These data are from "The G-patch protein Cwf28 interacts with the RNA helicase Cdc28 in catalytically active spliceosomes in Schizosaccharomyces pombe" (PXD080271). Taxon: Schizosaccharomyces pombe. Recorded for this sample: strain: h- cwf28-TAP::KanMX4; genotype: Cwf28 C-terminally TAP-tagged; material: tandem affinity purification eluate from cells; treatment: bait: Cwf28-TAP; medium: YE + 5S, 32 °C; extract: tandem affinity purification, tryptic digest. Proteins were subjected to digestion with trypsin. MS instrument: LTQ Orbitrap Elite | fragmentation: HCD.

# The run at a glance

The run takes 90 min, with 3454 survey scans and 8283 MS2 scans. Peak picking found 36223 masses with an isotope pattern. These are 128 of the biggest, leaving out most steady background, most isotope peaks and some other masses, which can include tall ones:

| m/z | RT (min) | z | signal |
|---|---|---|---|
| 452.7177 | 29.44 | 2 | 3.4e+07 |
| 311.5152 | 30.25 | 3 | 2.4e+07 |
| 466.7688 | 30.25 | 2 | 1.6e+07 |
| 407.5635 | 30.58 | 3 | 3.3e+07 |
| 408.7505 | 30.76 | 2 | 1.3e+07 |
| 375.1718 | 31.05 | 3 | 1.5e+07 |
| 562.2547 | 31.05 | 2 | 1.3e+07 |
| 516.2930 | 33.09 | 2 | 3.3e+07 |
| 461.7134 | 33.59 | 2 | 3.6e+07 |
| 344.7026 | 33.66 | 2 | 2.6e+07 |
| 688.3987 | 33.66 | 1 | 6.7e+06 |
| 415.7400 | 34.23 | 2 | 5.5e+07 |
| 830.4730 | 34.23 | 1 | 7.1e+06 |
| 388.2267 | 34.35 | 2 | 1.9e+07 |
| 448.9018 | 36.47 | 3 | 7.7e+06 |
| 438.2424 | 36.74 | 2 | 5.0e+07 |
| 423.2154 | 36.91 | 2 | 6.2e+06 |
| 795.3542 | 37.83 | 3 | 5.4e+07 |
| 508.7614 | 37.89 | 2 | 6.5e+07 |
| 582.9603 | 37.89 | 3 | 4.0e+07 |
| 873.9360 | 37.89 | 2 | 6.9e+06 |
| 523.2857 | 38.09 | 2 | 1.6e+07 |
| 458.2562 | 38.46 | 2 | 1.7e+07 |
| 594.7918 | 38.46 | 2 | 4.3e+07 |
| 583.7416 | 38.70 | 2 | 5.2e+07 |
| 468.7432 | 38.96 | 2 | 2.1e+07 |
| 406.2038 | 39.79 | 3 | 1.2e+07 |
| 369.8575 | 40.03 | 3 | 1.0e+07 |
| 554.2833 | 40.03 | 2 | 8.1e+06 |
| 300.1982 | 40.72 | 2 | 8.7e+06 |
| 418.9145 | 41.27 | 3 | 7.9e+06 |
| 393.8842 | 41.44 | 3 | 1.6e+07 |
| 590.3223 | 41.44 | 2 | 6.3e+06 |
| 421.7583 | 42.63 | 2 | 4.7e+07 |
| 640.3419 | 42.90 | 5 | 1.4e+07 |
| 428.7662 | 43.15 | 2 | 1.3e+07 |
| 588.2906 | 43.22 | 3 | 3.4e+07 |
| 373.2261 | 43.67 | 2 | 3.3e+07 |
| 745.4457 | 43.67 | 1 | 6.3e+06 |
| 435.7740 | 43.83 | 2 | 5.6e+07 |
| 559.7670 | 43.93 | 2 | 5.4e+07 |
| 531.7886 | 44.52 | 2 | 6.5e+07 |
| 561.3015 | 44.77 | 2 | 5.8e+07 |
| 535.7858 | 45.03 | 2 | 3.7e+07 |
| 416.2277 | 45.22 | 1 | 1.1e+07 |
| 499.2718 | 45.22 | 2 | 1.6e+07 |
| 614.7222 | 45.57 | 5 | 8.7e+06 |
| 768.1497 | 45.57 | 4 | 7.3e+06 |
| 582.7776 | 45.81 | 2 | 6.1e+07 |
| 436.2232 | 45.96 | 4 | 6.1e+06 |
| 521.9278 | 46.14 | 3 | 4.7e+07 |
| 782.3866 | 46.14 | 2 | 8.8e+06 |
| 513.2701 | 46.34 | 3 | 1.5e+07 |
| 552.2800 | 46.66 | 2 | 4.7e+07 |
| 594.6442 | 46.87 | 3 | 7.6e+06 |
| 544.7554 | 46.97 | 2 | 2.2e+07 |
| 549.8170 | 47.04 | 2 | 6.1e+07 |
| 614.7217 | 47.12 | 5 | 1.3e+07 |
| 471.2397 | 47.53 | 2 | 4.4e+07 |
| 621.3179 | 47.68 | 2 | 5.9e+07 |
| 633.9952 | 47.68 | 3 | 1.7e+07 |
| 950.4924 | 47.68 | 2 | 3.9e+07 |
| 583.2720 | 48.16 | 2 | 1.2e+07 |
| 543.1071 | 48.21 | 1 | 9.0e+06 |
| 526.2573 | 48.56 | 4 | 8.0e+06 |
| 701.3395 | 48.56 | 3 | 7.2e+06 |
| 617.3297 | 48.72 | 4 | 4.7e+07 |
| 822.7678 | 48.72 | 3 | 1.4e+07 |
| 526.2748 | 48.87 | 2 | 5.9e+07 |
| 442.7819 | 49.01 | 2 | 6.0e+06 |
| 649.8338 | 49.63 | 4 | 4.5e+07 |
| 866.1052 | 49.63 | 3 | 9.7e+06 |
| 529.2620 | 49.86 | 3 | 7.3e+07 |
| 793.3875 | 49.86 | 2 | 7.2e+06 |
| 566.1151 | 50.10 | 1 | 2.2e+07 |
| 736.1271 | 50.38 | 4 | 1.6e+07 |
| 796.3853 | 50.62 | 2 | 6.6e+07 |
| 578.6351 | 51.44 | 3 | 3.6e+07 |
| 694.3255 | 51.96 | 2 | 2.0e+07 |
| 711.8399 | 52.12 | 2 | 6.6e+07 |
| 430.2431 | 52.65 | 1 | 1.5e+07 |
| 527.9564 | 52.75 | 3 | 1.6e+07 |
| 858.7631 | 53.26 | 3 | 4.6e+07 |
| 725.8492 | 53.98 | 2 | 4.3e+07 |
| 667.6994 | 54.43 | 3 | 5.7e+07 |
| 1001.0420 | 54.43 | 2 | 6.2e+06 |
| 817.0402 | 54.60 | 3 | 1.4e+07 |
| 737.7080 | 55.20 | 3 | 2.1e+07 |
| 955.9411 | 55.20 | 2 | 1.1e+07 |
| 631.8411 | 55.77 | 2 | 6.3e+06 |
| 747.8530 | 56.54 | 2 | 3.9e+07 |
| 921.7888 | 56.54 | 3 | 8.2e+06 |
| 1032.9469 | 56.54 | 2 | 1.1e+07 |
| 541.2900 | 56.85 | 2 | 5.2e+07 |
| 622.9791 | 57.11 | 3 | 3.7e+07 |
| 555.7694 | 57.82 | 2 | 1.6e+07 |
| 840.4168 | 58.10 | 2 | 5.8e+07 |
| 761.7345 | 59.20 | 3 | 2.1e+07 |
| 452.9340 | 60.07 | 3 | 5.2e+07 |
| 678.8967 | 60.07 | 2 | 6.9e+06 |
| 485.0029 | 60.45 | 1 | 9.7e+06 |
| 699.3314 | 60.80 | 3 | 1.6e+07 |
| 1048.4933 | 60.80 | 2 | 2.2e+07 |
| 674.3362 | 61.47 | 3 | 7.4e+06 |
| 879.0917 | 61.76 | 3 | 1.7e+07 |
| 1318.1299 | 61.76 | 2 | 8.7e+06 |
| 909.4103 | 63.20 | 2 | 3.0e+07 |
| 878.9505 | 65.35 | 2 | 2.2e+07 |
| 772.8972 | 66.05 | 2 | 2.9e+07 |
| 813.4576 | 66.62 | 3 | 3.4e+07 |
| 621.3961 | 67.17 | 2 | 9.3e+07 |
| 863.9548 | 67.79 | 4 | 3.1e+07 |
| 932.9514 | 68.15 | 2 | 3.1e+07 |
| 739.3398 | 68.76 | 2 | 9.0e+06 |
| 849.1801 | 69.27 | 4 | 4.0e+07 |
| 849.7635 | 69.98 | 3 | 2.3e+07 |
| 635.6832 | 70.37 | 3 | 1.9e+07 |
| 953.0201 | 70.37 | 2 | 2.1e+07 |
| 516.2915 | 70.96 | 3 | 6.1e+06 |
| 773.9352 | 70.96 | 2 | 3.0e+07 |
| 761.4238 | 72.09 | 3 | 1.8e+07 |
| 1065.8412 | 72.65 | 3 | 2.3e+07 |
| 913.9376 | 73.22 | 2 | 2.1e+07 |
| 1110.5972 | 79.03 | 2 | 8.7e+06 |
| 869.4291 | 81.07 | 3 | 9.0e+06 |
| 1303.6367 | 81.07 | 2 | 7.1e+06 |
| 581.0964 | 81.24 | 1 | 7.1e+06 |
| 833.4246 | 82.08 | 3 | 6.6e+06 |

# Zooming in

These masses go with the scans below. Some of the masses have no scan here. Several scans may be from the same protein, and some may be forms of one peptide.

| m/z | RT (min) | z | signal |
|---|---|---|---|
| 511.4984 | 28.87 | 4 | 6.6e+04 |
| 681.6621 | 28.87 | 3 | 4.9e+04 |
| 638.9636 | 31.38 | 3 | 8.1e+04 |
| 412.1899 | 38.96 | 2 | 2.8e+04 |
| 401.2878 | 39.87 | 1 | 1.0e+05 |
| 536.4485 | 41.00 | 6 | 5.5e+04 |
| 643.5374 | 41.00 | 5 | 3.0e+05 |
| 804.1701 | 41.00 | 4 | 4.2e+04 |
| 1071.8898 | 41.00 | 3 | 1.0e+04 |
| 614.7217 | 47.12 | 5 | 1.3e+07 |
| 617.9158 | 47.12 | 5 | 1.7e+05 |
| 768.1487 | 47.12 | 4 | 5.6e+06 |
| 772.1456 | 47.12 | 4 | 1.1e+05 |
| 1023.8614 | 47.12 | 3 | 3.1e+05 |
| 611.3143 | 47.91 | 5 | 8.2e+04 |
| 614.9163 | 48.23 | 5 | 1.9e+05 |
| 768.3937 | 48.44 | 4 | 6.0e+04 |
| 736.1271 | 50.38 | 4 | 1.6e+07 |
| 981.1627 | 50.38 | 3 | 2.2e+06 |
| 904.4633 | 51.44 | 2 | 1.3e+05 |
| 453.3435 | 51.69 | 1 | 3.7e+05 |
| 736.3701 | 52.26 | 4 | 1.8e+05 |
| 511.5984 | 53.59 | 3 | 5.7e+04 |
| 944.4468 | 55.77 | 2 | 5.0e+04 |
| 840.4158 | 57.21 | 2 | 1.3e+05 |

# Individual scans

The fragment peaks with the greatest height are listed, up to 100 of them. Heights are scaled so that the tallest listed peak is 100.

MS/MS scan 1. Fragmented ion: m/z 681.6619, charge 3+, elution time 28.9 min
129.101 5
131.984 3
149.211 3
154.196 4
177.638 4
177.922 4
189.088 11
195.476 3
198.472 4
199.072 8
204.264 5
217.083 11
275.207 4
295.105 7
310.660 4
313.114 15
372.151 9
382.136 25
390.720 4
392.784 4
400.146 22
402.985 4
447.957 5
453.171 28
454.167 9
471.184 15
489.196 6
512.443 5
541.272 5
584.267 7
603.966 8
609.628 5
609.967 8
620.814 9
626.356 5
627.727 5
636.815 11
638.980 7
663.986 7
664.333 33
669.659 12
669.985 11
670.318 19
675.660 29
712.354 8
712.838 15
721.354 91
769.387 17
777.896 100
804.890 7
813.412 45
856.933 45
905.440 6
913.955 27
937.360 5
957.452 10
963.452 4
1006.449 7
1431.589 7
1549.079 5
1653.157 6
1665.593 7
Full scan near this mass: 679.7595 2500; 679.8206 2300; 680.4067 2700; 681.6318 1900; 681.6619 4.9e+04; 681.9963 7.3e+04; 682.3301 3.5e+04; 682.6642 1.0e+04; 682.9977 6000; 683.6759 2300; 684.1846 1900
Fragment matches: 275.207 [y2]; 620.814 [y10²⁺]; 664.333 [y11²⁺]; 721.354 [y12²⁺]; 777.896 [y13²⁺]; 813.412 [y14²⁺]; 856.933 [y15²⁺]; 913.955 [y16²⁺]; 957.452 [y17²⁺]; 217.083 [b2]; 489.196 [b5]; 129.101 [y1-H2O]; 712.354 [y12-H2O²⁺]; 712.838 [y12-NH3²⁺]; 769.387 [y13-NH3²⁺]; 804.890 [y14-NH3²⁺]; 905.440 [y16-NH3²⁺]; 199.072 [b2-H2O]; 313.114 [b3-H2O]; 400.146 [b4-H2O]; 471.184 [b5-H2O]; 584.267 [b6-H2O]; 189.088 [a2]; 675.660 [parent-H2O³⁺]; 372.151 [internal-QNE]
Possible identities:
1. ESNSALNSQNEHTEVQKK (prob. 99%)
Protein: Pre-mRNA-splicing factor cwf28 (cwf28, O43031)

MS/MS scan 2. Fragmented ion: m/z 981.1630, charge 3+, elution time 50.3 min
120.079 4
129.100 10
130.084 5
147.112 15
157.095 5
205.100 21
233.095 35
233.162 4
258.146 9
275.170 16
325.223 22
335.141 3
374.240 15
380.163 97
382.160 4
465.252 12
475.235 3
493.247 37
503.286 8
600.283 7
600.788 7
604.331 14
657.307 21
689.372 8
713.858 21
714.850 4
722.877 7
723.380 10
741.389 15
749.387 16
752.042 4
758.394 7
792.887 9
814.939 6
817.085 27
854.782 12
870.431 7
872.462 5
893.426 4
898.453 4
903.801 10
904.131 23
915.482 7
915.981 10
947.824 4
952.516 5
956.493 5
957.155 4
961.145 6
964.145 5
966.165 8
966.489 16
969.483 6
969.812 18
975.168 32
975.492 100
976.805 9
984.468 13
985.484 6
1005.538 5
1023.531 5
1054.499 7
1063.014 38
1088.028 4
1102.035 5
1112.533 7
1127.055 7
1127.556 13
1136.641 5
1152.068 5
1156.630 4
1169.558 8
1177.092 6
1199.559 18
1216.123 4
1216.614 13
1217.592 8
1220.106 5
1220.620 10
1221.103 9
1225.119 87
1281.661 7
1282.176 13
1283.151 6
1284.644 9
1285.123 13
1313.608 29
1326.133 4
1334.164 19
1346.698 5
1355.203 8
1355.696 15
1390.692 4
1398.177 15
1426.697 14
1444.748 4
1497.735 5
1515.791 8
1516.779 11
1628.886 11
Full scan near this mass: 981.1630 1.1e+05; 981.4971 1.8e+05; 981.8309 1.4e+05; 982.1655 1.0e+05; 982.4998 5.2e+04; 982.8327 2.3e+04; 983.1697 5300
Fragment matches: 147.112 [y1]; 275.170 [y2]; 374.240 [y3]; 503.286 [y4]; 604.331 [y5]; 741.389 [y6]; 870.431 [y7]; 984.468 [y8]; 1112.533 [y9]; 1199.559 [y10]; 600.283 [y10²⁺]; 1313.608 [y11]; 657.307 [y11²⁺]; 1426.697 [y12]; 713.858 [y12²⁺]; 1497.735 [y13]; 792.887 [y14²⁺]; 893.426 [y16²⁺]; 1063.014 [y19²⁺]; 1127.055 [y20²⁺]; 1225.119 [y22²⁺]; 1281.661 [y23²⁺]; 854.782 [y23³⁺]; 1355.203 [y24²⁺]; 903.801 [y24³⁺]; 233.095 [b2]; 380.163 [b3]; 493.247 [b4]; 689.372 [b6]; 1156.630 [b10]; 1444.748 [b13]; 722.877 [b13²⁺]; 1515.791 [b14]; 758.394 [b14²⁺]; 1628.886 [b15]; 814.939 [b15²⁺]; 915.482 [b17²⁺]; 1169.558 [b21²⁺]; 1220.106 [b22²⁺]; 1284.644 [b23²⁺]; 1334.164 [b24²⁺]; 1398.177 [b25²⁺]; 130.084 [y1-NH3]; 258.146 [y2-NH3]; 723.380 [y6-H2O]; 1054.499 [y19-NH3²⁺]; 1216.123 [y22-H2O²⁺]; 1216.614 [y22-NH3²⁺]; 1346.698 [y24-NH3²⁺]; 475.235 [b4-H2O]; 749.387 [b14-H2O²⁺]; 205.100 [a2]; 465.252 [a4]; 975.168 [parent-H2O³⁺]; 975.492 [parent-NH3³⁺]; 325.223 [internal-PVK]; 120.079 [immonium F]; 600.788 [y10²⁺ 13C]; 904.131 [y24³⁺ 13C]; 915.981 [b17²⁺ 13C]; 1127.556 [y20²⁺ 13C]; 1355.696 [y24²⁺ 13C]
Possible identities:
1. TMFLPVKPLESNSALNSQNEHTEVQK (prob. 99%)
Protein: Pre-mRNA-splicing factor cwf28 (cwf28, O43031)

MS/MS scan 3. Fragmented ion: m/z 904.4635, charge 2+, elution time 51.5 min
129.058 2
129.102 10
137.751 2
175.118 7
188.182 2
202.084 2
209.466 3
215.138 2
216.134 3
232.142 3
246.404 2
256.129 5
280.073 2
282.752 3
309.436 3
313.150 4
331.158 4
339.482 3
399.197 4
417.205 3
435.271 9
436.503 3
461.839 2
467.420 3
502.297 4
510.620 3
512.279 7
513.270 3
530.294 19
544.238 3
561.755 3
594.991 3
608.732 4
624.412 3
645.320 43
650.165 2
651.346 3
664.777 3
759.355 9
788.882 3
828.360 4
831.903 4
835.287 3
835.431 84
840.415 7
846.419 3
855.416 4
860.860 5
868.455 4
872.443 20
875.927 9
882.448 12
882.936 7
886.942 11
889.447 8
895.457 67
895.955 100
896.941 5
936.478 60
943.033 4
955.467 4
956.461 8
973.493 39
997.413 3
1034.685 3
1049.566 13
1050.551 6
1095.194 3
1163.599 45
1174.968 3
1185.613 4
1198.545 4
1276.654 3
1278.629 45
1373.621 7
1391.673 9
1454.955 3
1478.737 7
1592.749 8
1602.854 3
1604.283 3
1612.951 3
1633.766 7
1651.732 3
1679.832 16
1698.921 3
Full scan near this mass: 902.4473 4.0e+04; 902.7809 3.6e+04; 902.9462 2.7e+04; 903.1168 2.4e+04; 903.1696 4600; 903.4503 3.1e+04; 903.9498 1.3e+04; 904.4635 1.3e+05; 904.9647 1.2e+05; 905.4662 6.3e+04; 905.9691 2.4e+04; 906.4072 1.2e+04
Fragment matches: 175.118 [y1]; 435.271 [y3]; 651.346 [y5]; 835.431 [y7]; 936.478 [y8]; 1049.566 [y9]; 1163.599 [y10]; 1278.629 [y11]; 1478.737 [y13]; 1679.832 [y15]; 840.415 [y15²⁺]; 216.134 [b2]; 417.205 [b4]; 530.294 [b5]; 645.320 [b6]; 759.355 [b7]; 872.443 [b8]; 973.493 [b9]; 831.903 [y15-NH3²⁺]; 313.150 [b3-NH3]; 399.197 [b4-H2O]; 512.279 [b5-H2O]; 513.270 [b5-NH3]; 855.416 [b8-NH3]; 956.461 [b9-NH3]; 502.297 [a5]; 895.457 [parent-H2O²⁺]; 895.955 [parent-NH3²⁺]; 202.084 [internal-SN]; 215.138 [internal-LT]
Possible identities:
1. KSNSIDNLTPSSELFR (prob. 99%)
Protein: Pre-mRNA-splicing factor cwf28 (cwf28, O43031)

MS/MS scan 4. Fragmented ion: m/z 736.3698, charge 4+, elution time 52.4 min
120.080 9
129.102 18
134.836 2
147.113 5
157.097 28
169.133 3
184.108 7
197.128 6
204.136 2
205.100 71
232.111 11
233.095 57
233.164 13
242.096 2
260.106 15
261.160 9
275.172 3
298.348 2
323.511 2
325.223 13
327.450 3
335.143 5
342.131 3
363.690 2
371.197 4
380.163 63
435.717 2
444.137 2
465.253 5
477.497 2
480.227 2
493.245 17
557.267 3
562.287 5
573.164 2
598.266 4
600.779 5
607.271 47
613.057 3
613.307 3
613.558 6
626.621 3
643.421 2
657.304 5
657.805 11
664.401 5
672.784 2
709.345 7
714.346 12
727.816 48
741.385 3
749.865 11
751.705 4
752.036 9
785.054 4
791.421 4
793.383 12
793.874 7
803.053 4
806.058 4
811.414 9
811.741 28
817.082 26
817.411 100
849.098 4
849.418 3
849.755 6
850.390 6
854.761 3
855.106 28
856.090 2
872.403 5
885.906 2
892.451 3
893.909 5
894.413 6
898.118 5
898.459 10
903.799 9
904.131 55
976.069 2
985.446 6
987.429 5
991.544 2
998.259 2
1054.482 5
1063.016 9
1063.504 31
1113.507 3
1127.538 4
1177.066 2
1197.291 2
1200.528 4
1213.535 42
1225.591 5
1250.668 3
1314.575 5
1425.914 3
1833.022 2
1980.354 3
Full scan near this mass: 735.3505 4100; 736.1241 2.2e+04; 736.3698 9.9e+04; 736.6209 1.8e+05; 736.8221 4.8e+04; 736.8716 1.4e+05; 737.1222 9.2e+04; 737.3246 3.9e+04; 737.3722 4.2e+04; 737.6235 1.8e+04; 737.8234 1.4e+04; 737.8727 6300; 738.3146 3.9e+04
Relative to scan 2, this peptide measures about 0.98 Da heavier. The peaks in common include scan 2's b2, b3, b4, y1, y2 and y6. Shifted by that mass, divided by the ion's charge: scan 2's y8 to 985.446, y9 to 1113.507, y10 to 1200.528, y10²⁺ to 600.779, y11 to 1314.575.
Fragment matches: 147.113 [y1]; 275.172 [y2]; 741.385 [y6]; 371.197 [y6²⁺]; 435.717 [y7²⁺]; 985.446 [y8]; 1113.507 [y9]; 557.267 [y9²⁺]; 1200.528 [y10]; 600.779 [y10²⁺]; 1314.575 [y11]; 657.805 [y11²⁺]; 714.346 [y12²⁺]; 749.865 [y13²⁺]; 793.383 [y14²⁺]; 850.390 [y15²⁺]; 893.909 [y16²⁺]; 1063.504 [y19²⁺]; 709.345 [y19³⁺]; 1127.538 [y20²⁺]; 752.036 [y20³⁺]; 1177.066 [y21²⁺]; 785.054 [y21³⁺]; 1225.591 [y22²⁺]; 817.411 [y22³⁺]; 855.106 [y23³⁺]; 904.131 [y24³⁺]; 233.095 [b2]; 380.163 [b3]; 493.245 [b4]; 129.102 [y1-H2O]; 1054.482 [y19-H2O²⁺]; 205.100 [a2]; 465.253 [a4]; 169.133 [internal-PV-CO]; 197.128 [internal-PV]; 233.164 [internal-FL-CO]; 261.160 [internal-FL]; 325.223 [internal-PVK]; 664.401 [internal-PVKPLE]; 120.080 [immonium F]; 894.413 [y16²⁺ 13C]
Possible identities:
1. TMFLPVKPLESNSALNSQN(+0.98)EHTEVQK (prob. 90%)
2. TMFLPVKPLESNSALNSQ(+0.98)NEHTEVQK (prob. 10%)
Protein: Pre-mRNA-splicing factor cwf28 (cwf28, O43031)

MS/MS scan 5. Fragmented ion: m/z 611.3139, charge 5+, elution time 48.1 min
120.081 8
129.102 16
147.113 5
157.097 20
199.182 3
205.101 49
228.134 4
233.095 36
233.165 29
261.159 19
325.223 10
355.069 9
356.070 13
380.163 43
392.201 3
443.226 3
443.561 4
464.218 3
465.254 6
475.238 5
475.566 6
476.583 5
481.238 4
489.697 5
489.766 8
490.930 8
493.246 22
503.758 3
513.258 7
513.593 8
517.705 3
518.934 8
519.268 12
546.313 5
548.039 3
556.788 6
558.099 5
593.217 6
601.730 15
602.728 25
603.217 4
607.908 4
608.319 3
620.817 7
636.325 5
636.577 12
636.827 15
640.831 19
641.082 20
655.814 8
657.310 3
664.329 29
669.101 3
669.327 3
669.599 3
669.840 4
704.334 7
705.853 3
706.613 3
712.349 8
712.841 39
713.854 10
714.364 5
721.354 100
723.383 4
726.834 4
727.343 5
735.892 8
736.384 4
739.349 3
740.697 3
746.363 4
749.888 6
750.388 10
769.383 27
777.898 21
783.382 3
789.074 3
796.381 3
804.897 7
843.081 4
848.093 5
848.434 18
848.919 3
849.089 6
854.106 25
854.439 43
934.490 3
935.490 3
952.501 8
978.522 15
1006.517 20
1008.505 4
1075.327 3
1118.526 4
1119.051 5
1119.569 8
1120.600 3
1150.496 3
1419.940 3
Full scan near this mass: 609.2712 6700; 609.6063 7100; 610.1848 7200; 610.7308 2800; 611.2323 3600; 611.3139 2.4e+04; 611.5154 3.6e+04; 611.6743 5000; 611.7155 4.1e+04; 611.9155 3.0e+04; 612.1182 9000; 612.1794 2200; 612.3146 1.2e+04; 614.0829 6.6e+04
Fragment matches: nothing assigned
Possible identities: unknown

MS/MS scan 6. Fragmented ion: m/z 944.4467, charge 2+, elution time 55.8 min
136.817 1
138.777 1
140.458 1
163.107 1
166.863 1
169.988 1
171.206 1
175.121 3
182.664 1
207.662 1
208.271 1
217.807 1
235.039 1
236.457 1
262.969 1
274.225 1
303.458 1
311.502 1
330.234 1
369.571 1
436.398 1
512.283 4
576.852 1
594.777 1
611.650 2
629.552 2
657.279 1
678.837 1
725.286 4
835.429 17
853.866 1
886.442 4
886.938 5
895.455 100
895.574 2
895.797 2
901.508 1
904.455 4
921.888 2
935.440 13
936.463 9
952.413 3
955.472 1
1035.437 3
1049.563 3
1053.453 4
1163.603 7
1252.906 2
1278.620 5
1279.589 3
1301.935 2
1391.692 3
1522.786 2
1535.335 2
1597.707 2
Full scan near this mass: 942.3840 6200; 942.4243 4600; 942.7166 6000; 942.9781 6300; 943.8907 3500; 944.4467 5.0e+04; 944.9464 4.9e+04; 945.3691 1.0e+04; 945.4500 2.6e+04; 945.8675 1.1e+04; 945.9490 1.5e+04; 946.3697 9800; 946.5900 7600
Fragment matches: 175.121 [y1]; 835.429 [y7]; 936.463 [y8]; 1049.563 [y9]; 1163.603 [y10]; 1278.620 [y11]; 1391.692 [y12]; 725.286 [b6]; 952.413 [b8]; 1053.453 [b9]; 512.283 [b5-H3PO4]; 955.472 [b9-H3PO4]; 1035.437 [b9-H2O]; 895.455 [parent-H3PO4²⁺]; 935.440 [parent-H2O²⁺]
Possible identities:
1. KS(+79.97)NSIDNLTPSSELFR (prob. 50%)
2. KSNS(+79.97)IDNLTPSSELFR (prob. 40%)
Protein: Pre-mRNA-splicing factor cwf28 (cwf28, O43031)

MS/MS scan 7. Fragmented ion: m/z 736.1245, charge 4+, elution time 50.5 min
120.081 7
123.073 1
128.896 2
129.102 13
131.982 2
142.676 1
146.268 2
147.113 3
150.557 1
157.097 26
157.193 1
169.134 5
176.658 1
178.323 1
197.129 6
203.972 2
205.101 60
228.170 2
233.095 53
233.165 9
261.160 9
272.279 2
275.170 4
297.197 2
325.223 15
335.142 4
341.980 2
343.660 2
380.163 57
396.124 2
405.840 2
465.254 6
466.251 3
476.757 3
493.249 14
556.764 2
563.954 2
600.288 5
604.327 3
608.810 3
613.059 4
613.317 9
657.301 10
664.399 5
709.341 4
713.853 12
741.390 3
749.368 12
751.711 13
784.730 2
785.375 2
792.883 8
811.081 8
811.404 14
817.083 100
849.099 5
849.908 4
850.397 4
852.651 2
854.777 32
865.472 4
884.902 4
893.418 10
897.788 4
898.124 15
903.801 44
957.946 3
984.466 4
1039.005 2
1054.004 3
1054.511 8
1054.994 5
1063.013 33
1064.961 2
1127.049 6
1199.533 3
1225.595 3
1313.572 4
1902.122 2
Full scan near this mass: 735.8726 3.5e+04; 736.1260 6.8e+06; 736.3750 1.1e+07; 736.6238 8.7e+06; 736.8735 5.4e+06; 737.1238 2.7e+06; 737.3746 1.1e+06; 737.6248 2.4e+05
The same neutral mass as scan 2, in a different charge state and at about the same time. Shared peaks include that scan's y11²⁺, y12²⁺, y14²⁺, y16²⁺, y19²⁺, y20²⁺, y23³⁺ and y24³⁺.
Fragment matches: 147.113 [y1]; 275.170 [y2]; 604.327 [y5]; 741.390 [y6]; 984.466 [y8]; 556.764 [y9²⁺]; 600.288 [y10²⁺]; 657.301 [y11²⁺]; 713.853 [y12²⁺]; 749.368 [y13²⁺]; 792.883 [y14²⁺]; 849.908 [y15²⁺]; 893.418 [y16²⁺]; 957.946 [y17²⁺]; 1063.013 [y19²⁺]; 1127.049 [y20²⁺]; 751.711 [y20³⁺]; 784.730 [y21³⁺]; 817.083 [y22³⁺]; 854.777 [y23³⁺]; 903.801 [y24³⁺]; 233.095 [b2]; 380.163 [b3]; 493.249 [b4]; 129.102 [y1-H2O]; 884.902 [y16-NH3²⁺]; 1054.004 [y19-H2O²⁺]; 1054.511 [y19-NH3²⁺]; 205.101 [a2]; 465.254 [a4]; 169.134 [internal-PV-CO]; 197.129 [internal-PV]; 228.170 [internal-VK]; 233.165 [internal-FL-CO]; 261.160 [internal-FL]; 325.223 [internal-PVK]; 664.399 [internal-PVKPLE]; 120.081 [immonium F]
Possible identities:
1. TMFLPVKPLESNSALNSQNEHTEVQK (prob. 99%)
Protein: Pre-mRNA-splicing factor cwf28 (cwf28, O43031)

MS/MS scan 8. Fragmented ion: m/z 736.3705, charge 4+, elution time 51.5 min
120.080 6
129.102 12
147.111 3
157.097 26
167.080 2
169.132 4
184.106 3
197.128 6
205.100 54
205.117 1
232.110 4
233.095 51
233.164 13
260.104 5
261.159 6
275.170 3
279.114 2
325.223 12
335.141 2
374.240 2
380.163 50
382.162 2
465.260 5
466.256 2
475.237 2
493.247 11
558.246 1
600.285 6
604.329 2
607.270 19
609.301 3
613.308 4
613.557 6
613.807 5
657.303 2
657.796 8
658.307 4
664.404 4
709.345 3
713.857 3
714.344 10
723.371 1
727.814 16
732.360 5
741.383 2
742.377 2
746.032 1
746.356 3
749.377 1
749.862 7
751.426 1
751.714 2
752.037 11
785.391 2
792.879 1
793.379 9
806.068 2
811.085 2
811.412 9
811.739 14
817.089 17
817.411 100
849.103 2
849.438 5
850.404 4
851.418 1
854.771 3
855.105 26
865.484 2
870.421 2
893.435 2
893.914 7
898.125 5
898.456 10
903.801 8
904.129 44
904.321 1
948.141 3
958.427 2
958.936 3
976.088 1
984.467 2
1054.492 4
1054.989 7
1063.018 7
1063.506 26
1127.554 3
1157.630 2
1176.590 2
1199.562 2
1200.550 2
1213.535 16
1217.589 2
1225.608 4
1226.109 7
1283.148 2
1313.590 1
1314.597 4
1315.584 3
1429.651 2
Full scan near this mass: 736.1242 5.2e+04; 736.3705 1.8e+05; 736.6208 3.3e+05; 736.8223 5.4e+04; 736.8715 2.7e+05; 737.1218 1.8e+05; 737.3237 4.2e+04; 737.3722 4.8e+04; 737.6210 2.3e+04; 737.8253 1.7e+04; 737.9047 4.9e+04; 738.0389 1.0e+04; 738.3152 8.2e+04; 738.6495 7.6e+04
The same precursor as scan 4. A modification may sit on another residue here, which would move the fragments between the two sites. Shared peaks include that scan's y19²⁺, y19³⁺, y20²⁺, y20³⁺, y22²⁺, y22³⁺, y23³⁺ and y24³⁺.
Fragment matches: 147.111 [y1]; 275.170 [y2]; 374.240 [y3]; 604.329 [y5]; 741.383 [y6]; 870.421 [y7]; 984.467 [y8]; 1199.562 [y10]; 600.285 [y10²⁺]; 1314.597 [y11]; 657.796 [y11²⁺]; 714.344 [y12²⁺]; 749.862 [y13²⁺]; 793.379 [y14²⁺]; 850.404 [y15²⁺]; 893.914 [y16²⁺]; 958.427 [y17²⁺]; 1063.506 [y19²⁺]; 709.345 [y19³⁺]; 1127.554 [y20²⁺]; 752.037 [y20³⁺]; 1225.608 [y22²⁺]; 817.411 [y22³⁺]; 855.105 [y23³⁺]; 904.129 [y24³⁺]; 233.095 [b2]; 380.163 [b3]; 493.247 [b4]; 129.102 [y1-H2O]; 723.371 [y6-H2O]; 1054.492 [y19-H2O²⁺]; 1054.989 [y19-NH3²⁺]; 475.237 [b4-H2O]; 205.100 [a2]; 169.132 [internal-PV-CO]; 197.128 [internal-PV]; 233.164 [internal-FL-CO]; 261.159 [internal-FL]; 279.114 [internal-MF]; 325.223 [internal-PVK]; 664.404 [internal-PVKPLE]; 120.080 [immonium F]; 958.936 [y17²⁺ 13C]; 1226.109 [y22²⁺ 13C]
Possible identities:
1. TMFLPVKPLESNSALN(+0.98)SQNEHTEVQK (prob. 95%)
Protein: Pre-mRNA-splicing factor cwf28 (cwf28, O43031)

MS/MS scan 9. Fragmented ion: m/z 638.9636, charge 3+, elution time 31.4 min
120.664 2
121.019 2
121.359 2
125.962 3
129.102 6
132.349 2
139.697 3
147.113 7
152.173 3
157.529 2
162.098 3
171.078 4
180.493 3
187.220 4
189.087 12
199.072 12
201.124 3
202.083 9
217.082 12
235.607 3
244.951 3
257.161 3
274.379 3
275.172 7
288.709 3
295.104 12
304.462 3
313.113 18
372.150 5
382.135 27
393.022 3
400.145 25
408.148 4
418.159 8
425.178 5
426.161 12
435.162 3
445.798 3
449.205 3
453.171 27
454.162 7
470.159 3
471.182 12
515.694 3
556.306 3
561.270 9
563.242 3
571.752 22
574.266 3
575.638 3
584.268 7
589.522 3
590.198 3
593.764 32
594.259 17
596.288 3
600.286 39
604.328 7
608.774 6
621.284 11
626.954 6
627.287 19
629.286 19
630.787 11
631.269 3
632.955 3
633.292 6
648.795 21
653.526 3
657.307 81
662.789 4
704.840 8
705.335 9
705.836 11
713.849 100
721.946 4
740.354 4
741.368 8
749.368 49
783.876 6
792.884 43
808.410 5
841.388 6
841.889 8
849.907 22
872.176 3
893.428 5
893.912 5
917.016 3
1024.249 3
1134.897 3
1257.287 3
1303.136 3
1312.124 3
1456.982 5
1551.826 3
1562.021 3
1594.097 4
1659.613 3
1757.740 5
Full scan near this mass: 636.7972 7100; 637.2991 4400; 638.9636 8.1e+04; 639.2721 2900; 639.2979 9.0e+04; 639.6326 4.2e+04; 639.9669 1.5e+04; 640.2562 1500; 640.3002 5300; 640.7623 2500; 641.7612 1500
Compared with scan 1, the neutral mass is about 128.09 Da lighter. The peaks in common include that scan's b2. Moved by the same mass, divided by the ion's charge: scan 1's y2 to 147.113 (y1 here), y11²⁺ to 600.286 (y10²⁺ here), y12²⁺ to 657.307 (y11²⁺ here), y13²⁺ to 713.849 (y12²⁺ here), y14²⁺ to 749.368 (y13²⁺ here).
Fragment matches: 147.113 [y1]; 275.172 [y2]; 604.328 [y5]; 600.286 [y10²⁺]; 657.307 [y11²⁺]; 713.849 [y12²⁺]; 749.368 [y13²⁺]; 792.884 [y14²⁺]; 849.907 [y15²⁺]; 893.428 [y16²⁺]; 217.082 [b2]; 418.159 [b4]; 129.102 [y1-H2O]; 257.161 [y2-H2O]; 648.795 [y11-NH3²⁺]; 704.840 [y12-H2O²⁺]; 705.335 [y12-NH3²⁺]; 783.876 [y14-H2O²⁺]; 841.388 [y15-NH3²⁺]; 199.072 [b2-H2O]; 313.113 [b3-H2O]; 400.145 [b4-H2O]; 471.182 [b5-H2O]; 584.268 [b6-H2O]; 189.087 [a2]; 632.955 [parent-H2O³⁺]; 633.292 [parent-NH3³⁺]; 202.083 [internal-SN]; 372.150 [internal-QNE]; 705.836 [y12-NH3²⁺ 13C]; 841.889 [y15-NH3²⁺ 13C]
Possible identities:
1. ESNSALNSQNEHTEVQK (prob. 99%)
Protein: Pre-mRNA-splicing factor cwf28 (cwf28, O43031)

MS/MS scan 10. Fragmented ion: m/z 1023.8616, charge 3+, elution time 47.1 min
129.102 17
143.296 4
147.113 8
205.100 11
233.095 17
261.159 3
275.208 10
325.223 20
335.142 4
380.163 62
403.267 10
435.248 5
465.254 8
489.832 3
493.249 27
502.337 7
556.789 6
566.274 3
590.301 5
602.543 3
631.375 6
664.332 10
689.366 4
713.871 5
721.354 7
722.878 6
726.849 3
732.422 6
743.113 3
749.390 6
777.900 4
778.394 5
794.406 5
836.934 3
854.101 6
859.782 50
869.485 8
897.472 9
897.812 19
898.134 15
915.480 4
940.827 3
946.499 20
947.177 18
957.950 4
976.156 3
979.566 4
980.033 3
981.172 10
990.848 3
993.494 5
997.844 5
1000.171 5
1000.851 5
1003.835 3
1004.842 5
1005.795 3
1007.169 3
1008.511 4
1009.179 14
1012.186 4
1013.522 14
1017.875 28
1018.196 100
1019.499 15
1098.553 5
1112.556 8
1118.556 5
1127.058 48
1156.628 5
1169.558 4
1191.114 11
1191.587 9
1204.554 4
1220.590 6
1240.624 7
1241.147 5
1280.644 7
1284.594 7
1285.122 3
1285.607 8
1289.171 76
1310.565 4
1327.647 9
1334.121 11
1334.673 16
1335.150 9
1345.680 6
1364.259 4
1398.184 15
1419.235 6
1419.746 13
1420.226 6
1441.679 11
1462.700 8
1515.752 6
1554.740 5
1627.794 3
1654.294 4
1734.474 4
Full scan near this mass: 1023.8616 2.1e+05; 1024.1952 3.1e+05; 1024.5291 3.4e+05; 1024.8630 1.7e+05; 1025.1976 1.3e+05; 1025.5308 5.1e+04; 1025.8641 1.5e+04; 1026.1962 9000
Against scan 7, the neutral mass is about 128.09 Da heavier. The peaks in common include scan 7's b2, b3, b4 and y1. Moved by the same mass, divided by the ion's charge: scan 7's y2 to 403.267 (y3 here), y5 to 732.422 (y6 here), y6 to 869.485 (y7 here), y8 to 1112.556 (y9 here), y10²⁺ to 664.332 (y11²⁺ here).
Fragment matches: 147.113 [y1]; 275.208 [y2]; 403.267 [y3]; 502.337 [y4]; 631.375 [y5]; 732.422 [y6]; 869.485 [y7]; 435.248 [y7²⁺]; 1112.556 [y9]; 556.789 [y9²⁺]; 1240.624 [y10]; 1327.647 [y11]; 664.332 [y11²⁺]; 1441.679 [y12]; 721.354 [y12²⁺]; 777.900 [y13²⁺]; 1127.058 [y20²⁺]; 1191.114 [y21²⁺]; 1289.171 [y23²⁺]; 897.472 [y24³⁺]; 1419.235 [y25²⁺]; 946.499 [y25³⁺]; 233.095 [b2]; 380.163 [b3]; 493.249 [b4]; 590.301 [b5]; 689.366 [b6]; 1156.628 [b10]; 722.878 [b13²⁺]; 915.480 [b17²⁺]; 1169.558 [b21²⁺]; 1398.184 [b25²⁺]; 129.102 [y1-H2O]; 1118.556 [y20-NH3²⁺]; 1280.644 [y23-NH3²⁺]; 713.871 [b13-H2O²⁺]; 749.390 [b14-H2O²⁺]; 205.100 [a2]; 465.254 [a4]; 1017.875 [parent-H2O³⁺]; 1018.196 [parent-NH3³⁺]; 261.159 [internal-FL]; 325.223 [internal-PVK]; 897.812 [y24³⁺ 13C]; 1419.746 [y25²⁺ 13C]
Possible identities:
1. TMFLPVKPLESNSALNSQNEHTEVQKK (prob. 99%)
Protein: Pre-mRNA-splicing factor cwf28 (cwf28, O43031)

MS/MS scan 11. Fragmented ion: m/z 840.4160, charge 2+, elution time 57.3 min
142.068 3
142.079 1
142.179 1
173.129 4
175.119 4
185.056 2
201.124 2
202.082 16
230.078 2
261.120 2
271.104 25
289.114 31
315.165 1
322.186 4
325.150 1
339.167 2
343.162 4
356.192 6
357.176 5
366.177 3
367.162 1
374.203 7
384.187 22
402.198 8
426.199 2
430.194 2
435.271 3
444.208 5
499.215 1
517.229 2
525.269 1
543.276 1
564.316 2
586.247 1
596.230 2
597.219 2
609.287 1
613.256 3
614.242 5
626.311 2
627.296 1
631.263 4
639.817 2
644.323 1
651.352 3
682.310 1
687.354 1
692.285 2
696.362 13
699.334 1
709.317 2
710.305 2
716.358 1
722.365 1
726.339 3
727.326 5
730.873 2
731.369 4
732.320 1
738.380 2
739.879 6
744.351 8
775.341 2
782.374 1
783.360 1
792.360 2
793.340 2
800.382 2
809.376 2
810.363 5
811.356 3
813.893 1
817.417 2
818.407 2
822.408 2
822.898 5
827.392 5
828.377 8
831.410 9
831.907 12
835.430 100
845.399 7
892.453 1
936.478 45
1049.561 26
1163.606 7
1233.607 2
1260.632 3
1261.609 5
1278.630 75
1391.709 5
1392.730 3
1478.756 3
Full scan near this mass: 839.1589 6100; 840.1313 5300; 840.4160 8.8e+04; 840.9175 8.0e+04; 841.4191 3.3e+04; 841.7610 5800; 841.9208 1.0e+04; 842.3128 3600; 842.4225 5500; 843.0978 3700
Compared with scan 3, this peptide measures about 128.09 Da lighter. Shared peaks include scan 3's y3, y5, y7, y8, y9, y10, y11 and y13. Shifted by that mass: scan 3's b4 to 289.114 (b3 here), b5 to 402.198 (b4 here), b6 to 517.229 (b5 here), b7 to 631.263 (b6 here), b8 to 744.351 (b7 here).
Fragment matches: 175.119 [y1]; 322.186 [y2]; 435.271 [y3]; 564.316 [y4]; 651.352 [y5]; 738.380 [y6]; 835.430 [y7]; 936.478 [y8]; 1049.561 [y9]; 1163.606 [y10]; 1278.630 [y11]; 639.817 [y11²⁺]; 1391.709 [y12]; 696.362 [y12²⁺]; 1478.756 [y13]; 739.879 [y13²⁺]; 202.082 [b2]; 289.114 [b3]; 402.198 [b4]; 517.229 [b5]; 631.263 [b6]; 744.351 [b7]; 845.399 [b8]; 817.417 [y7-H2O]; 818.407 [y7-NH3]; 1260.632 [y11-H2O]; 1261.609 [y11-NH3]; 687.354 [y12-H2O²⁺]; 730.873 [y13-H2O²⁺]; 731.369 [y13-NH3²⁺]; 185.056 [b2-NH3]; 271.104 [b3-H2O]; 384.187 [b4-H2O]; 499.215 [b5-H2O]; 613.256 [b6-H2O]; 614.242 [b6-NH3]; 726.339 [b7-H2O]; 727.326 [b7-NH3]; 827.392 [b8-H2O]; 828.377 [b8-NH3]; 261.120 [a3]; 374.203 [a4]; 716.358 [a7]; 831.410 [parent-H2O²⁺]; 831.907 [parent-NH3²⁺]; 173.129 [internal-SI-CO]; 201.124 [internal-SI]; 230.078 [internal-DN]; 315.165 [internal-NSI]; 343.162 [internal-IDN]; 430.194 [internal-NSID]; 444.208 [internal-DNLT]
Possible identities:
1. SNSIDNLTPSSELFR (prob. 99%)
Protein: Pre-mRNA-splicing factor cwf28 (cwf28, O43031)

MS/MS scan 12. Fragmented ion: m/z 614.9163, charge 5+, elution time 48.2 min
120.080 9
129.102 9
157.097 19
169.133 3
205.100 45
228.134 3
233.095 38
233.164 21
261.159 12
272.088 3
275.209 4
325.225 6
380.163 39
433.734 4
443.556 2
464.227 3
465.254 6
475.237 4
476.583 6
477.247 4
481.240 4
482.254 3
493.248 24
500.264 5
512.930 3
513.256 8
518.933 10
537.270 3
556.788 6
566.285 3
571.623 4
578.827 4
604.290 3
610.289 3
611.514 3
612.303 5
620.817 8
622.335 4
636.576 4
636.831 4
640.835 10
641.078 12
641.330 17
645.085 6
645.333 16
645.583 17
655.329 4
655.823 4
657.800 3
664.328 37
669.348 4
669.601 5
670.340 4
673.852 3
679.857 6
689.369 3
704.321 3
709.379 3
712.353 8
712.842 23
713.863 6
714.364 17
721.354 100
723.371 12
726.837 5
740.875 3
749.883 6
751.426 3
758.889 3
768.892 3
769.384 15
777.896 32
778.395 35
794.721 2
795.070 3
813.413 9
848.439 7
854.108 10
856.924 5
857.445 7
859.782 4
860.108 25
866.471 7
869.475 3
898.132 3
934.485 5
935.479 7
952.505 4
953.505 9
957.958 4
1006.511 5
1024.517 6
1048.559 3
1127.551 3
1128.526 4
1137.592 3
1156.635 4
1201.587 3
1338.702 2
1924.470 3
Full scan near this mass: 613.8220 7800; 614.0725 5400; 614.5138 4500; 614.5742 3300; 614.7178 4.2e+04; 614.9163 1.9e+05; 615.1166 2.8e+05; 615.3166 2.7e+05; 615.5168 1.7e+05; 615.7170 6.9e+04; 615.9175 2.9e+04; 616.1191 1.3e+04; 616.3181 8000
Relative to scan 10, this peptide measures about 0.98 Da heavier. Recurring here: that scan's b6, b10, y2, y7, y9²⁺, y11²⁺, y12²⁺ and y13²⁺. Moved by the same mass, divided by the ion's charge: scan 10's b13²⁺ to 723.371, y20²⁺ to 1127.551.
Fragment matches: 275.209 [y2]; 869.475 [y7]; 556.788 [y9²⁺]; 620.817 [y10²⁺]; 664.328 [y11²⁺]; 721.354 [y12²⁺]; 481.240 [y12³⁺]; 777.896 [y13²⁺]; 518.933 [y13³⁺]; 813.413 [y14²⁺]; 856.924 [y15²⁺]; 571.623 [y15³⁺]; 957.958 [y17²⁺]; 1127.551 [y20²⁺]; 860.108 [y23³⁺]; 233.095 [b2]; 380.163 [b3]; 493.248 [b4]; 689.369 [b6]; 1156.635 [b10]; 578.827 [b10²⁺]; 622.335 [b11²⁺]; 679.857 [b12²⁺]; 723.371 [b13²⁺]; 758.889 [b14²⁺]; 129.102 [y1-H2O]; 612.303 [y10-NH3²⁺]; 655.329 [y11-H2O²⁺]; 655.823 [y11-NH3²⁺]; 712.353 [y12-H2O²⁺]; 712.842 [y12-NH3²⁺]; 768.892 [y13-H2O²⁺]; 769.384 [y13-NH3²⁺]; 475.237 [b4-H2O]; 714.364 [b13-H2O²⁺]; 749.883 [b14-H2O²⁺]; 205.100 [a2]; 465.254 [a4]; 611.514 [parent-NH3⁵⁺]; 228.134 [internal-LN]; 233.164 [internal-FL-CO]; 261.159 [internal-FL]; 325.225 [internal-PVK]; 120.080 [immonium F]; 778.395 [y13²⁺ 13C]
Possible identities:
1. TMFLPVKPLESN(+0.98)SALNSQNEHTEVQKK (prob. 98%)
Protein: Pre-mRNA-splicing factor cwf28 (cwf28, O43031)

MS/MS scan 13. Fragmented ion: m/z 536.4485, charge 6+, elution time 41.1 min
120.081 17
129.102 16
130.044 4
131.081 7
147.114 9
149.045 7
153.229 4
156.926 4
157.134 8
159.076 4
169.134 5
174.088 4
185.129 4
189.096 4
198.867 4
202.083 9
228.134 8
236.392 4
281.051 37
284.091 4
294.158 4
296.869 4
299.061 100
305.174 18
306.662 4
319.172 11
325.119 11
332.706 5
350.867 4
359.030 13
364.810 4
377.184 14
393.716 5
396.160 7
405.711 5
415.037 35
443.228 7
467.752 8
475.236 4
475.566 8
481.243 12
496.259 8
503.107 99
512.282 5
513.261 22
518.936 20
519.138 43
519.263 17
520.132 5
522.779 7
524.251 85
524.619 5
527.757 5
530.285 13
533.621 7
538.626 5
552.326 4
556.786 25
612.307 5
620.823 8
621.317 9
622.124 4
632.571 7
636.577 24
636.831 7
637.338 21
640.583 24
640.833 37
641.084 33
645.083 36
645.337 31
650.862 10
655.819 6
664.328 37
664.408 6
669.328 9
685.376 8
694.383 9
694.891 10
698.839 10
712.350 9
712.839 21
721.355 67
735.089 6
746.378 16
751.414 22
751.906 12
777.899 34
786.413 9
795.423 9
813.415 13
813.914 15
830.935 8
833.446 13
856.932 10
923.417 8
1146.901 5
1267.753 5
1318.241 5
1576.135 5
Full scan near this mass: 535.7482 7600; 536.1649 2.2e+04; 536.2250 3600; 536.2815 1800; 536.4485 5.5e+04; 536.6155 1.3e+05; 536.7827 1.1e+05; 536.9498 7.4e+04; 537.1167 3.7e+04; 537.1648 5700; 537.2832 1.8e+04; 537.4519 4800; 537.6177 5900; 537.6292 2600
Compared with scan 10, the neutral mass is about 144.08 Da heavier. Recurring here: that scan's y1, y9²⁺, y11²⁺, y12²⁺ and y13²⁺. Moved by the same mass: scan 10's b2 to 377.184 (b3 here), b3 to 524.251 (b4 here), b4 to 637.338 (b5 here), b6 to 833.446 (b7 here).
Fragment matches: 147.114 [y1]; 556.786 [y9²⁺]; 620.823 [y10²⁺]; 664.328 [y11²⁺]; 443.228 [y11³⁺]; 721.355 [y12²⁺]; 481.243 [y12³⁺]; 777.899 [y13²⁺]; 518.936 [y13³⁺]; 813.415 [y14²⁺]; 856.932 [y15²⁺]; 377.184 [b3]; 189.096 [b3²⁺]; 524.251 [b4]; 637.338 [b5]; 319.172 [b5²⁺]; 833.446 [b7]; 650.862 [b11²⁺]; 694.383 [b12²⁺]; 751.414 [b13²⁺]; 530.285 [b14³⁺]; 129.102 [y1-H2O]; 612.307 [y10-NH3²⁺]; 655.819 [y11-NH3²⁺]; 712.350 [y12-H2O²⁺]; 712.839 [y12-NH3²⁺]; 685.376 [b12-H2O²⁺]; 786.413 [b14-NH3²⁺]; 496.259 [a4]; 533.621 [parent-NH3⁶⁺]; 396.160 [internal-TM(+15.99)F]; 664.408 [internal-PVKPLE]; 120.081 [immonium F]; 694.891 [b12²⁺ 13C]; 813.914 [y14²⁺ 13C]
Possible identities:
1. KTM(+15.99)FLPVKPLESNSALNSQNEHTEVQKK (prob. 99%)
Protein: Pre-mRNA-splicing factor cwf28 (cwf28, O43031)

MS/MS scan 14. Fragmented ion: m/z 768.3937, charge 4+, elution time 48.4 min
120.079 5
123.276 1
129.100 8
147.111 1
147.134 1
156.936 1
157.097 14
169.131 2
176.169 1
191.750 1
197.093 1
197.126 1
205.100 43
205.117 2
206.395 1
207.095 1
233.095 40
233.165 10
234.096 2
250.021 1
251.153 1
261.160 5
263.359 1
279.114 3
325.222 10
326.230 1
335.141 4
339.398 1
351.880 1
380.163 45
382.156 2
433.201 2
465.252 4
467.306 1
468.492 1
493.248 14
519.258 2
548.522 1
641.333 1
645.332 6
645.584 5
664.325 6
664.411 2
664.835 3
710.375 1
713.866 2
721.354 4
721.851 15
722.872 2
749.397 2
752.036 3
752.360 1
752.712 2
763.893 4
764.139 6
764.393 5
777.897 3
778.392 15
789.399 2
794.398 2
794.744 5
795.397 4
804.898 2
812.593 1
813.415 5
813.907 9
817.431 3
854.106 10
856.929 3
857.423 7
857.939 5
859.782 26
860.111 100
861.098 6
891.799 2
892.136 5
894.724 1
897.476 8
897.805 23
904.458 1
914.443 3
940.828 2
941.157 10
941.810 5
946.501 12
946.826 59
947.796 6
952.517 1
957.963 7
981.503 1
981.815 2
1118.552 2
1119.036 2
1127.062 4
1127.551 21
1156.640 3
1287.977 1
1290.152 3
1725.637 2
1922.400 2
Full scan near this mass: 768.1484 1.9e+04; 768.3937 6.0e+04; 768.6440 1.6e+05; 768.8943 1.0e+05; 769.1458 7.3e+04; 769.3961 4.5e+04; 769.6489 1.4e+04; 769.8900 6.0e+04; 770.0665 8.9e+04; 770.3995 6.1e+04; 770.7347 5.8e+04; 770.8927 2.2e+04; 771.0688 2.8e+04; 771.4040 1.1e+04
Fragment matches: 147.111 [y1]; 664.835 [y11²⁺]; 721.851 [y12²⁺]; 778.392 [y13²⁺]; 519.258 [y13³⁺]; 813.907 [y14²⁺]; 857.423 [y15²⁺]; 914.443 [y16²⁺]; 957.963 [y17²⁺]; 1127.551 [y20²⁺]; 752.036 [y20³⁺]; 794.744 [y21³⁺]; 860.111 [y23³⁺]; 897.805 [y24³⁺]; 946.826 [y25³⁺]; 710.375 [y25⁴⁺]; 233.095 [b2]; 380.163 [b3]; 493.248 [b4]; 1156.640 [b10]; 722.872 [b13²⁺]; 981.503 [y8-H2O]; 804.898 [y14-H2O²⁺]; 1118.552 [y20-H2O²⁺]; 1119.036 [y20-NH3²⁺]; 897.476 [b8-NH3]; 713.866 [b13-H2O²⁺]; 749.397 [b14-H2O²⁺]; 205.100 [a2]; 465.252 [a4]; 763.893 [parent-H2O⁴⁺]; 764.139 [parent-NH3⁴⁺]; 197.126 [internal-PV]; 233.165 [internal-FL-CO]; 261.160 [internal-FL]; 279.114 [internal-MF]; 325.222 [internal-PVK]; 120.079 [immonium F]; 234.096 [b2 13C]; 764.393 [parent-NH3⁴⁺ 13C]
Possible identities:
1. TMFLPVKPLESNSALNSQNEHTEVQ(+0.98)KK (prob. 30%)
2. TMFLPVKPLESNSALN(+0.98)SQNEHTEVQKK (prob. 15%)
3. TMFLPVKPLESNSALNSQN(+0.98)EHTEVQKK (prob. 10%)
4. TMFLPVKPLESNSALNSQ(+0.98)NEHTEVQKK (prob. 10%)
Protein: Pre-mRNA-splicing factor cwf28 (cwf28, O43031), if the peptide is right

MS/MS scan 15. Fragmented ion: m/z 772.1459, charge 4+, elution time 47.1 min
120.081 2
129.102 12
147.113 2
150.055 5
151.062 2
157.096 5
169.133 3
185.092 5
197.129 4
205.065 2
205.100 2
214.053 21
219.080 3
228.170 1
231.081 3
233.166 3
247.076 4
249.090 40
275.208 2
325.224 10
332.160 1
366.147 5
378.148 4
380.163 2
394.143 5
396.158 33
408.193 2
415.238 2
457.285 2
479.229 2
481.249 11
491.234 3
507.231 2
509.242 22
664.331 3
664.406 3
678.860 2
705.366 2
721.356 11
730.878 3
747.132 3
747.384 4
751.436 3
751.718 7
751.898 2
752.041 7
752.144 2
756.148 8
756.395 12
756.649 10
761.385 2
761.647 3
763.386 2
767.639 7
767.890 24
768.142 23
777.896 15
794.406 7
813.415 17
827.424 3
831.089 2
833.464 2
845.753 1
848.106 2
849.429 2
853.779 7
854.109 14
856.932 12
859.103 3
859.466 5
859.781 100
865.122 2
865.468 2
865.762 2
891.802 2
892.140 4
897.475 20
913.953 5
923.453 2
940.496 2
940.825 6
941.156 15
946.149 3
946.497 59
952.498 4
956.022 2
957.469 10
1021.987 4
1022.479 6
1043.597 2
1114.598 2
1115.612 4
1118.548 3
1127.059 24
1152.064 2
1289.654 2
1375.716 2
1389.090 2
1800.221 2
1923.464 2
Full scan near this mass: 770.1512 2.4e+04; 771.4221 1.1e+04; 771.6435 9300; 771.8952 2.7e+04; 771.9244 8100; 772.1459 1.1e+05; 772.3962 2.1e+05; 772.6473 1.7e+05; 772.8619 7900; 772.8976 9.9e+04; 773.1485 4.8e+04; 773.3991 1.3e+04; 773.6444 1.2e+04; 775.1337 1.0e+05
Against scan 10, the neutral mass is about 15.99 Da heavier. Shared peaks include that scan's y1, y2, y11²⁺, y12²⁺, y13²⁺, y20²⁺, y24³⁺ and y25³⁺. Moved by the same mass, divided by the ion's charge: scan 10's b2 to 249.090, b3 to 396.158, b4 to 509.242, b6 to 705.366, b13²⁺ to 730.878.
Fragment matches: 147.113 [y1]; 275.208 [y2]; 664.331 [y11²⁺]; 721.356 [y12²⁺]; 777.896 [y13²⁺]; 813.415 [y14²⁺]; 856.932 [y15²⁺]; 913.953 [y16²⁺]; 957.469 [y17²⁺]; 1021.987 [y18²⁺]; 1127.059 [y20²⁺]; 794.406 [y21³⁺]; 827.424 [y22³⁺]; 859.781 [y23³⁺]; 897.475 [y24³⁺]; 946.497 [y25³⁺]; 249.090 [b2]; 396.158 [b3]; 509.242 [b4]; 705.366 [b6]; 833.464 [b7]; 1043.597 [b9]; 730.878 [b13²⁺]; 129.102 [y1-H2O]; 1118.548 [y20-NH3²⁺]; 185.092 [b2-CH4SO]; 231.081 [b2-H2O]; 332.160 [b3-CH4SO]; 378.148 [b3-H2O]; 491.234 [b4-H2O]; 481.249 [a4]; 756.148 [parent-CH4SO⁴⁺]; 767.639 [parent-H2O⁴⁺]; 767.890 [parent-NH3⁴⁺]; 169.133 [internal-PV-CO]; 197.129 [internal-PV]; 228.170 [internal-VK]; 325.224 [internal-PVK]; 408.193 [internal-M(+15.99)FL]; 664.406 [internal-PVKPLE]; 120.081 [immonium F]; 756.395 [parent-CH4SO⁴⁺ 13C]; 756.649 [parent-CH4SO⁴⁺ 13C2]; 768.142 [parent-NH3⁴⁺ 13C]
Possible identities:
1. TM(+15.99)FLPVKPLESNSALNSQNEHTEVQKK (prob. 99%)
Protein: Pre-mRNA-splicing factor cwf28 (cwf28, O43031)

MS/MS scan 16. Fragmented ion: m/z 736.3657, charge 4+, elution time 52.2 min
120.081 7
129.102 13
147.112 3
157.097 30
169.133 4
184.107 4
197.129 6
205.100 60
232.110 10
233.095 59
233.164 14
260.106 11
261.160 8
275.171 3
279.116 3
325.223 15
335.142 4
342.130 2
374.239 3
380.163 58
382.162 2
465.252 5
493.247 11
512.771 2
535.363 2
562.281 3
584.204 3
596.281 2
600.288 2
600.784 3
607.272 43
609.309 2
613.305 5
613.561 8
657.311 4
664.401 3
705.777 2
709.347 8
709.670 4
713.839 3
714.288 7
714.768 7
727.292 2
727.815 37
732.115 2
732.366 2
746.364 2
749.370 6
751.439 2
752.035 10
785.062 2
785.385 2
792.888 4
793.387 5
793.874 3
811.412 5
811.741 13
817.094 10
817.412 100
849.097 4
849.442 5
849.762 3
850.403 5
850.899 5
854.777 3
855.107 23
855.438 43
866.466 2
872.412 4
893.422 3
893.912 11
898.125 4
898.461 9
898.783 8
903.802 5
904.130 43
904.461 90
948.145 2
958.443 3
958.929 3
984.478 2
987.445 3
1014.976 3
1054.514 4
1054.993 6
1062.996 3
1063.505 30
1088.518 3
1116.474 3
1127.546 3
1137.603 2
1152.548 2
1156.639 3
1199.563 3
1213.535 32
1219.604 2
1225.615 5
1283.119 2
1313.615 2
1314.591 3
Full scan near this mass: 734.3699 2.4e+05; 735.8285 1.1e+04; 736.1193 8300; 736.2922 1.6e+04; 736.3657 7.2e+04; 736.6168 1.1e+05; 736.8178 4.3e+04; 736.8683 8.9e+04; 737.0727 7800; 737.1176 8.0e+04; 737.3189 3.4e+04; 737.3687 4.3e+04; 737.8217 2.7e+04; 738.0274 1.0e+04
Same precursor as scan 4 and at about the same time. A modification may sit on another residue here, which would move the fragments between the two sites. Shared peaks include scan 4's y19³⁺, y20²⁺, y20³⁺, y21³⁺, y22²⁺, y22³⁺, y23³⁺ and y24³⁺.
Fragment matches: 147.112 [y1]; 275.171 [y2]; 374.239 [y3]; 984.478 [y8]; 1199.563 [y10]; 600.288 [y10²⁺]; 1313.615 [y11]; 657.311 [y11²⁺]; 713.839 [y12²⁺]; 749.370 [y13²⁺]; 792.888 [y14²⁺]; 850.403 [y15²⁺]; 893.912 [y16²⁺]; 596.281 [y16³⁺]; 958.443 [y17²⁺]; 1014.976 [y18²⁺]; 1063.505 [y19²⁺]; 709.347 [y19³⁺]; 1127.546 [y20²⁺]; 752.035 [y20³⁺]; 785.062 [y21³⁺]; 1225.615 [y22²⁺]; 817.412 [y22³⁺]; 855.107 [y23³⁺]; 904.130 [y24³⁺]; 233.095 [b2]; 380.163 [b3]; 493.247 [b4]; 1156.639 [b10]; 129.102 [y1-H2O]; 1054.514 [y19-H2O²⁺]; 1054.993 [y19-NH3²⁺]; 205.100 [a2]; 465.252 [a4]; 732.115 [parent-NH3⁴⁺]; 169.133 [internal-PV-CO]; 197.129 [internal-PV]; 233.164 [internal-FL-CO]; 261.160 [internal-FL]; 279.116 [internal-MF]; 325.223 [internal-PVK]; 535.363 [internal-PVKPL]; 664.401 [internal-PVKPLE]; 120.081 [immonium F]; 600.784 [y10²⁺ 13C]; 732.366 [parent-NH3⁴⁺ 13C]; 793.387 [y14²⁺ 13C]; 850.899 [y15²⁺ 13C]; 855.438 [y23³⁺ 13C]; 904.461 [y24³⁺ 13C]
Possible identities:
1. TMFLPVKPLESN(+0.98)SALNSQNEHTEVQK (prob. 98%)
Protein: Pre-mRNA-splicing factor cwf28 (cwf28, O43031)

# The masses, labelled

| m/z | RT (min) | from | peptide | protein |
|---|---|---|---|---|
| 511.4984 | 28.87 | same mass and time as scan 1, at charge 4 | ESNSALNSQNEHTEVQKK | cwf28 |
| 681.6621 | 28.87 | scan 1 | ESNSALNSQNEHTEVQKK | cwf28 |
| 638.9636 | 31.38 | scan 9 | ESNSALNSQNEHTEVQK | cwf28 |
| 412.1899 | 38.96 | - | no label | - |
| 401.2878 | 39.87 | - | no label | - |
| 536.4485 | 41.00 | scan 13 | KTM(+15.99)FLPVKPLESNSALNSQNEHTEVQKK | cwf28 |
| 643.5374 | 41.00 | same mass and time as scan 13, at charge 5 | KTM(+15.99)FLPVKPLESNSALNSQNEHTEVQKK | cwf28 |
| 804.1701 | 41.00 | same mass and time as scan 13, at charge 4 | KTM(+15.99)FLPVKPLESNSALNSQNEHTEVQKK | cwf28 |
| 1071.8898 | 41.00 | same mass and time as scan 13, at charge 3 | KTM(+15.99)FLPVKPLESNSALNSQNEHTEVQKK | cwf28 |
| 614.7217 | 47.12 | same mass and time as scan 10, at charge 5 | TMFLPVKPLESNSALNSQNEHTEVQKK | cwf28 |
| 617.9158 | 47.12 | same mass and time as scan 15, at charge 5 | TM(+15.99)FLPVKPLESNSALNSQNEHTEVQKK | cwf28 |
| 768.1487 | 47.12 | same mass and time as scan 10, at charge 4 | TMFLPVKPLESNSALNSQNEHTEVQKK | cwf28 |
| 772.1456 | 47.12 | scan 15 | TM(+15.99)FLPVKPLESNSALNSQNEHTEVQKK | cwf28 |
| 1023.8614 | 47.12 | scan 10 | TMFLPVKPLESNSALNSQNEHTEVQKK | cwf28 |
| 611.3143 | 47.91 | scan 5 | no label | - |
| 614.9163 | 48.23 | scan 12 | TMFLPVKPLESN(+0.98)SALNSQNEHTEVQKK | cwf28 |
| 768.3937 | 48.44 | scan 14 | TMFLPVKPLESNSALNSQNEHTEVQ(+0.98)KK (only a guess) | cwf28, if the peptide is right |
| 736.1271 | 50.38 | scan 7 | TMFLPVKPLESNSALNSQNEHTEVQK | cwf28 |
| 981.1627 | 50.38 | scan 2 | TMFLPVKPLESNSALNSQNEHTEVQK | cwf28 |
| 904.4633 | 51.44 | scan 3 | KSNSIDNLTPSSELFR | cwf28 |
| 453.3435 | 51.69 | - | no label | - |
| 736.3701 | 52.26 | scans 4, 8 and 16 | TMFLPVKPLESN(+0.98)SALNSQNEHTEVQK | cwf28 |
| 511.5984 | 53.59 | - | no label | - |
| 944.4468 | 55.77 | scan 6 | KS(+79.97)NSIDNLTPSSELFR (site uncertain) | cwf28 |
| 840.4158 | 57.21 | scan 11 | SNSIDNLTPSSELFR | cwf28 |

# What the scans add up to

- Scans 1, 2, 3, 4, 6, 7, 8, 9, 10, 11, 12, 13, 15 and 16: 7 peptides of Pre-mRNA-splicing factor cwf28 (cwf28, O43031). These scans cover residues 247-289 of its 381 residues. Scan 14 may belong here too.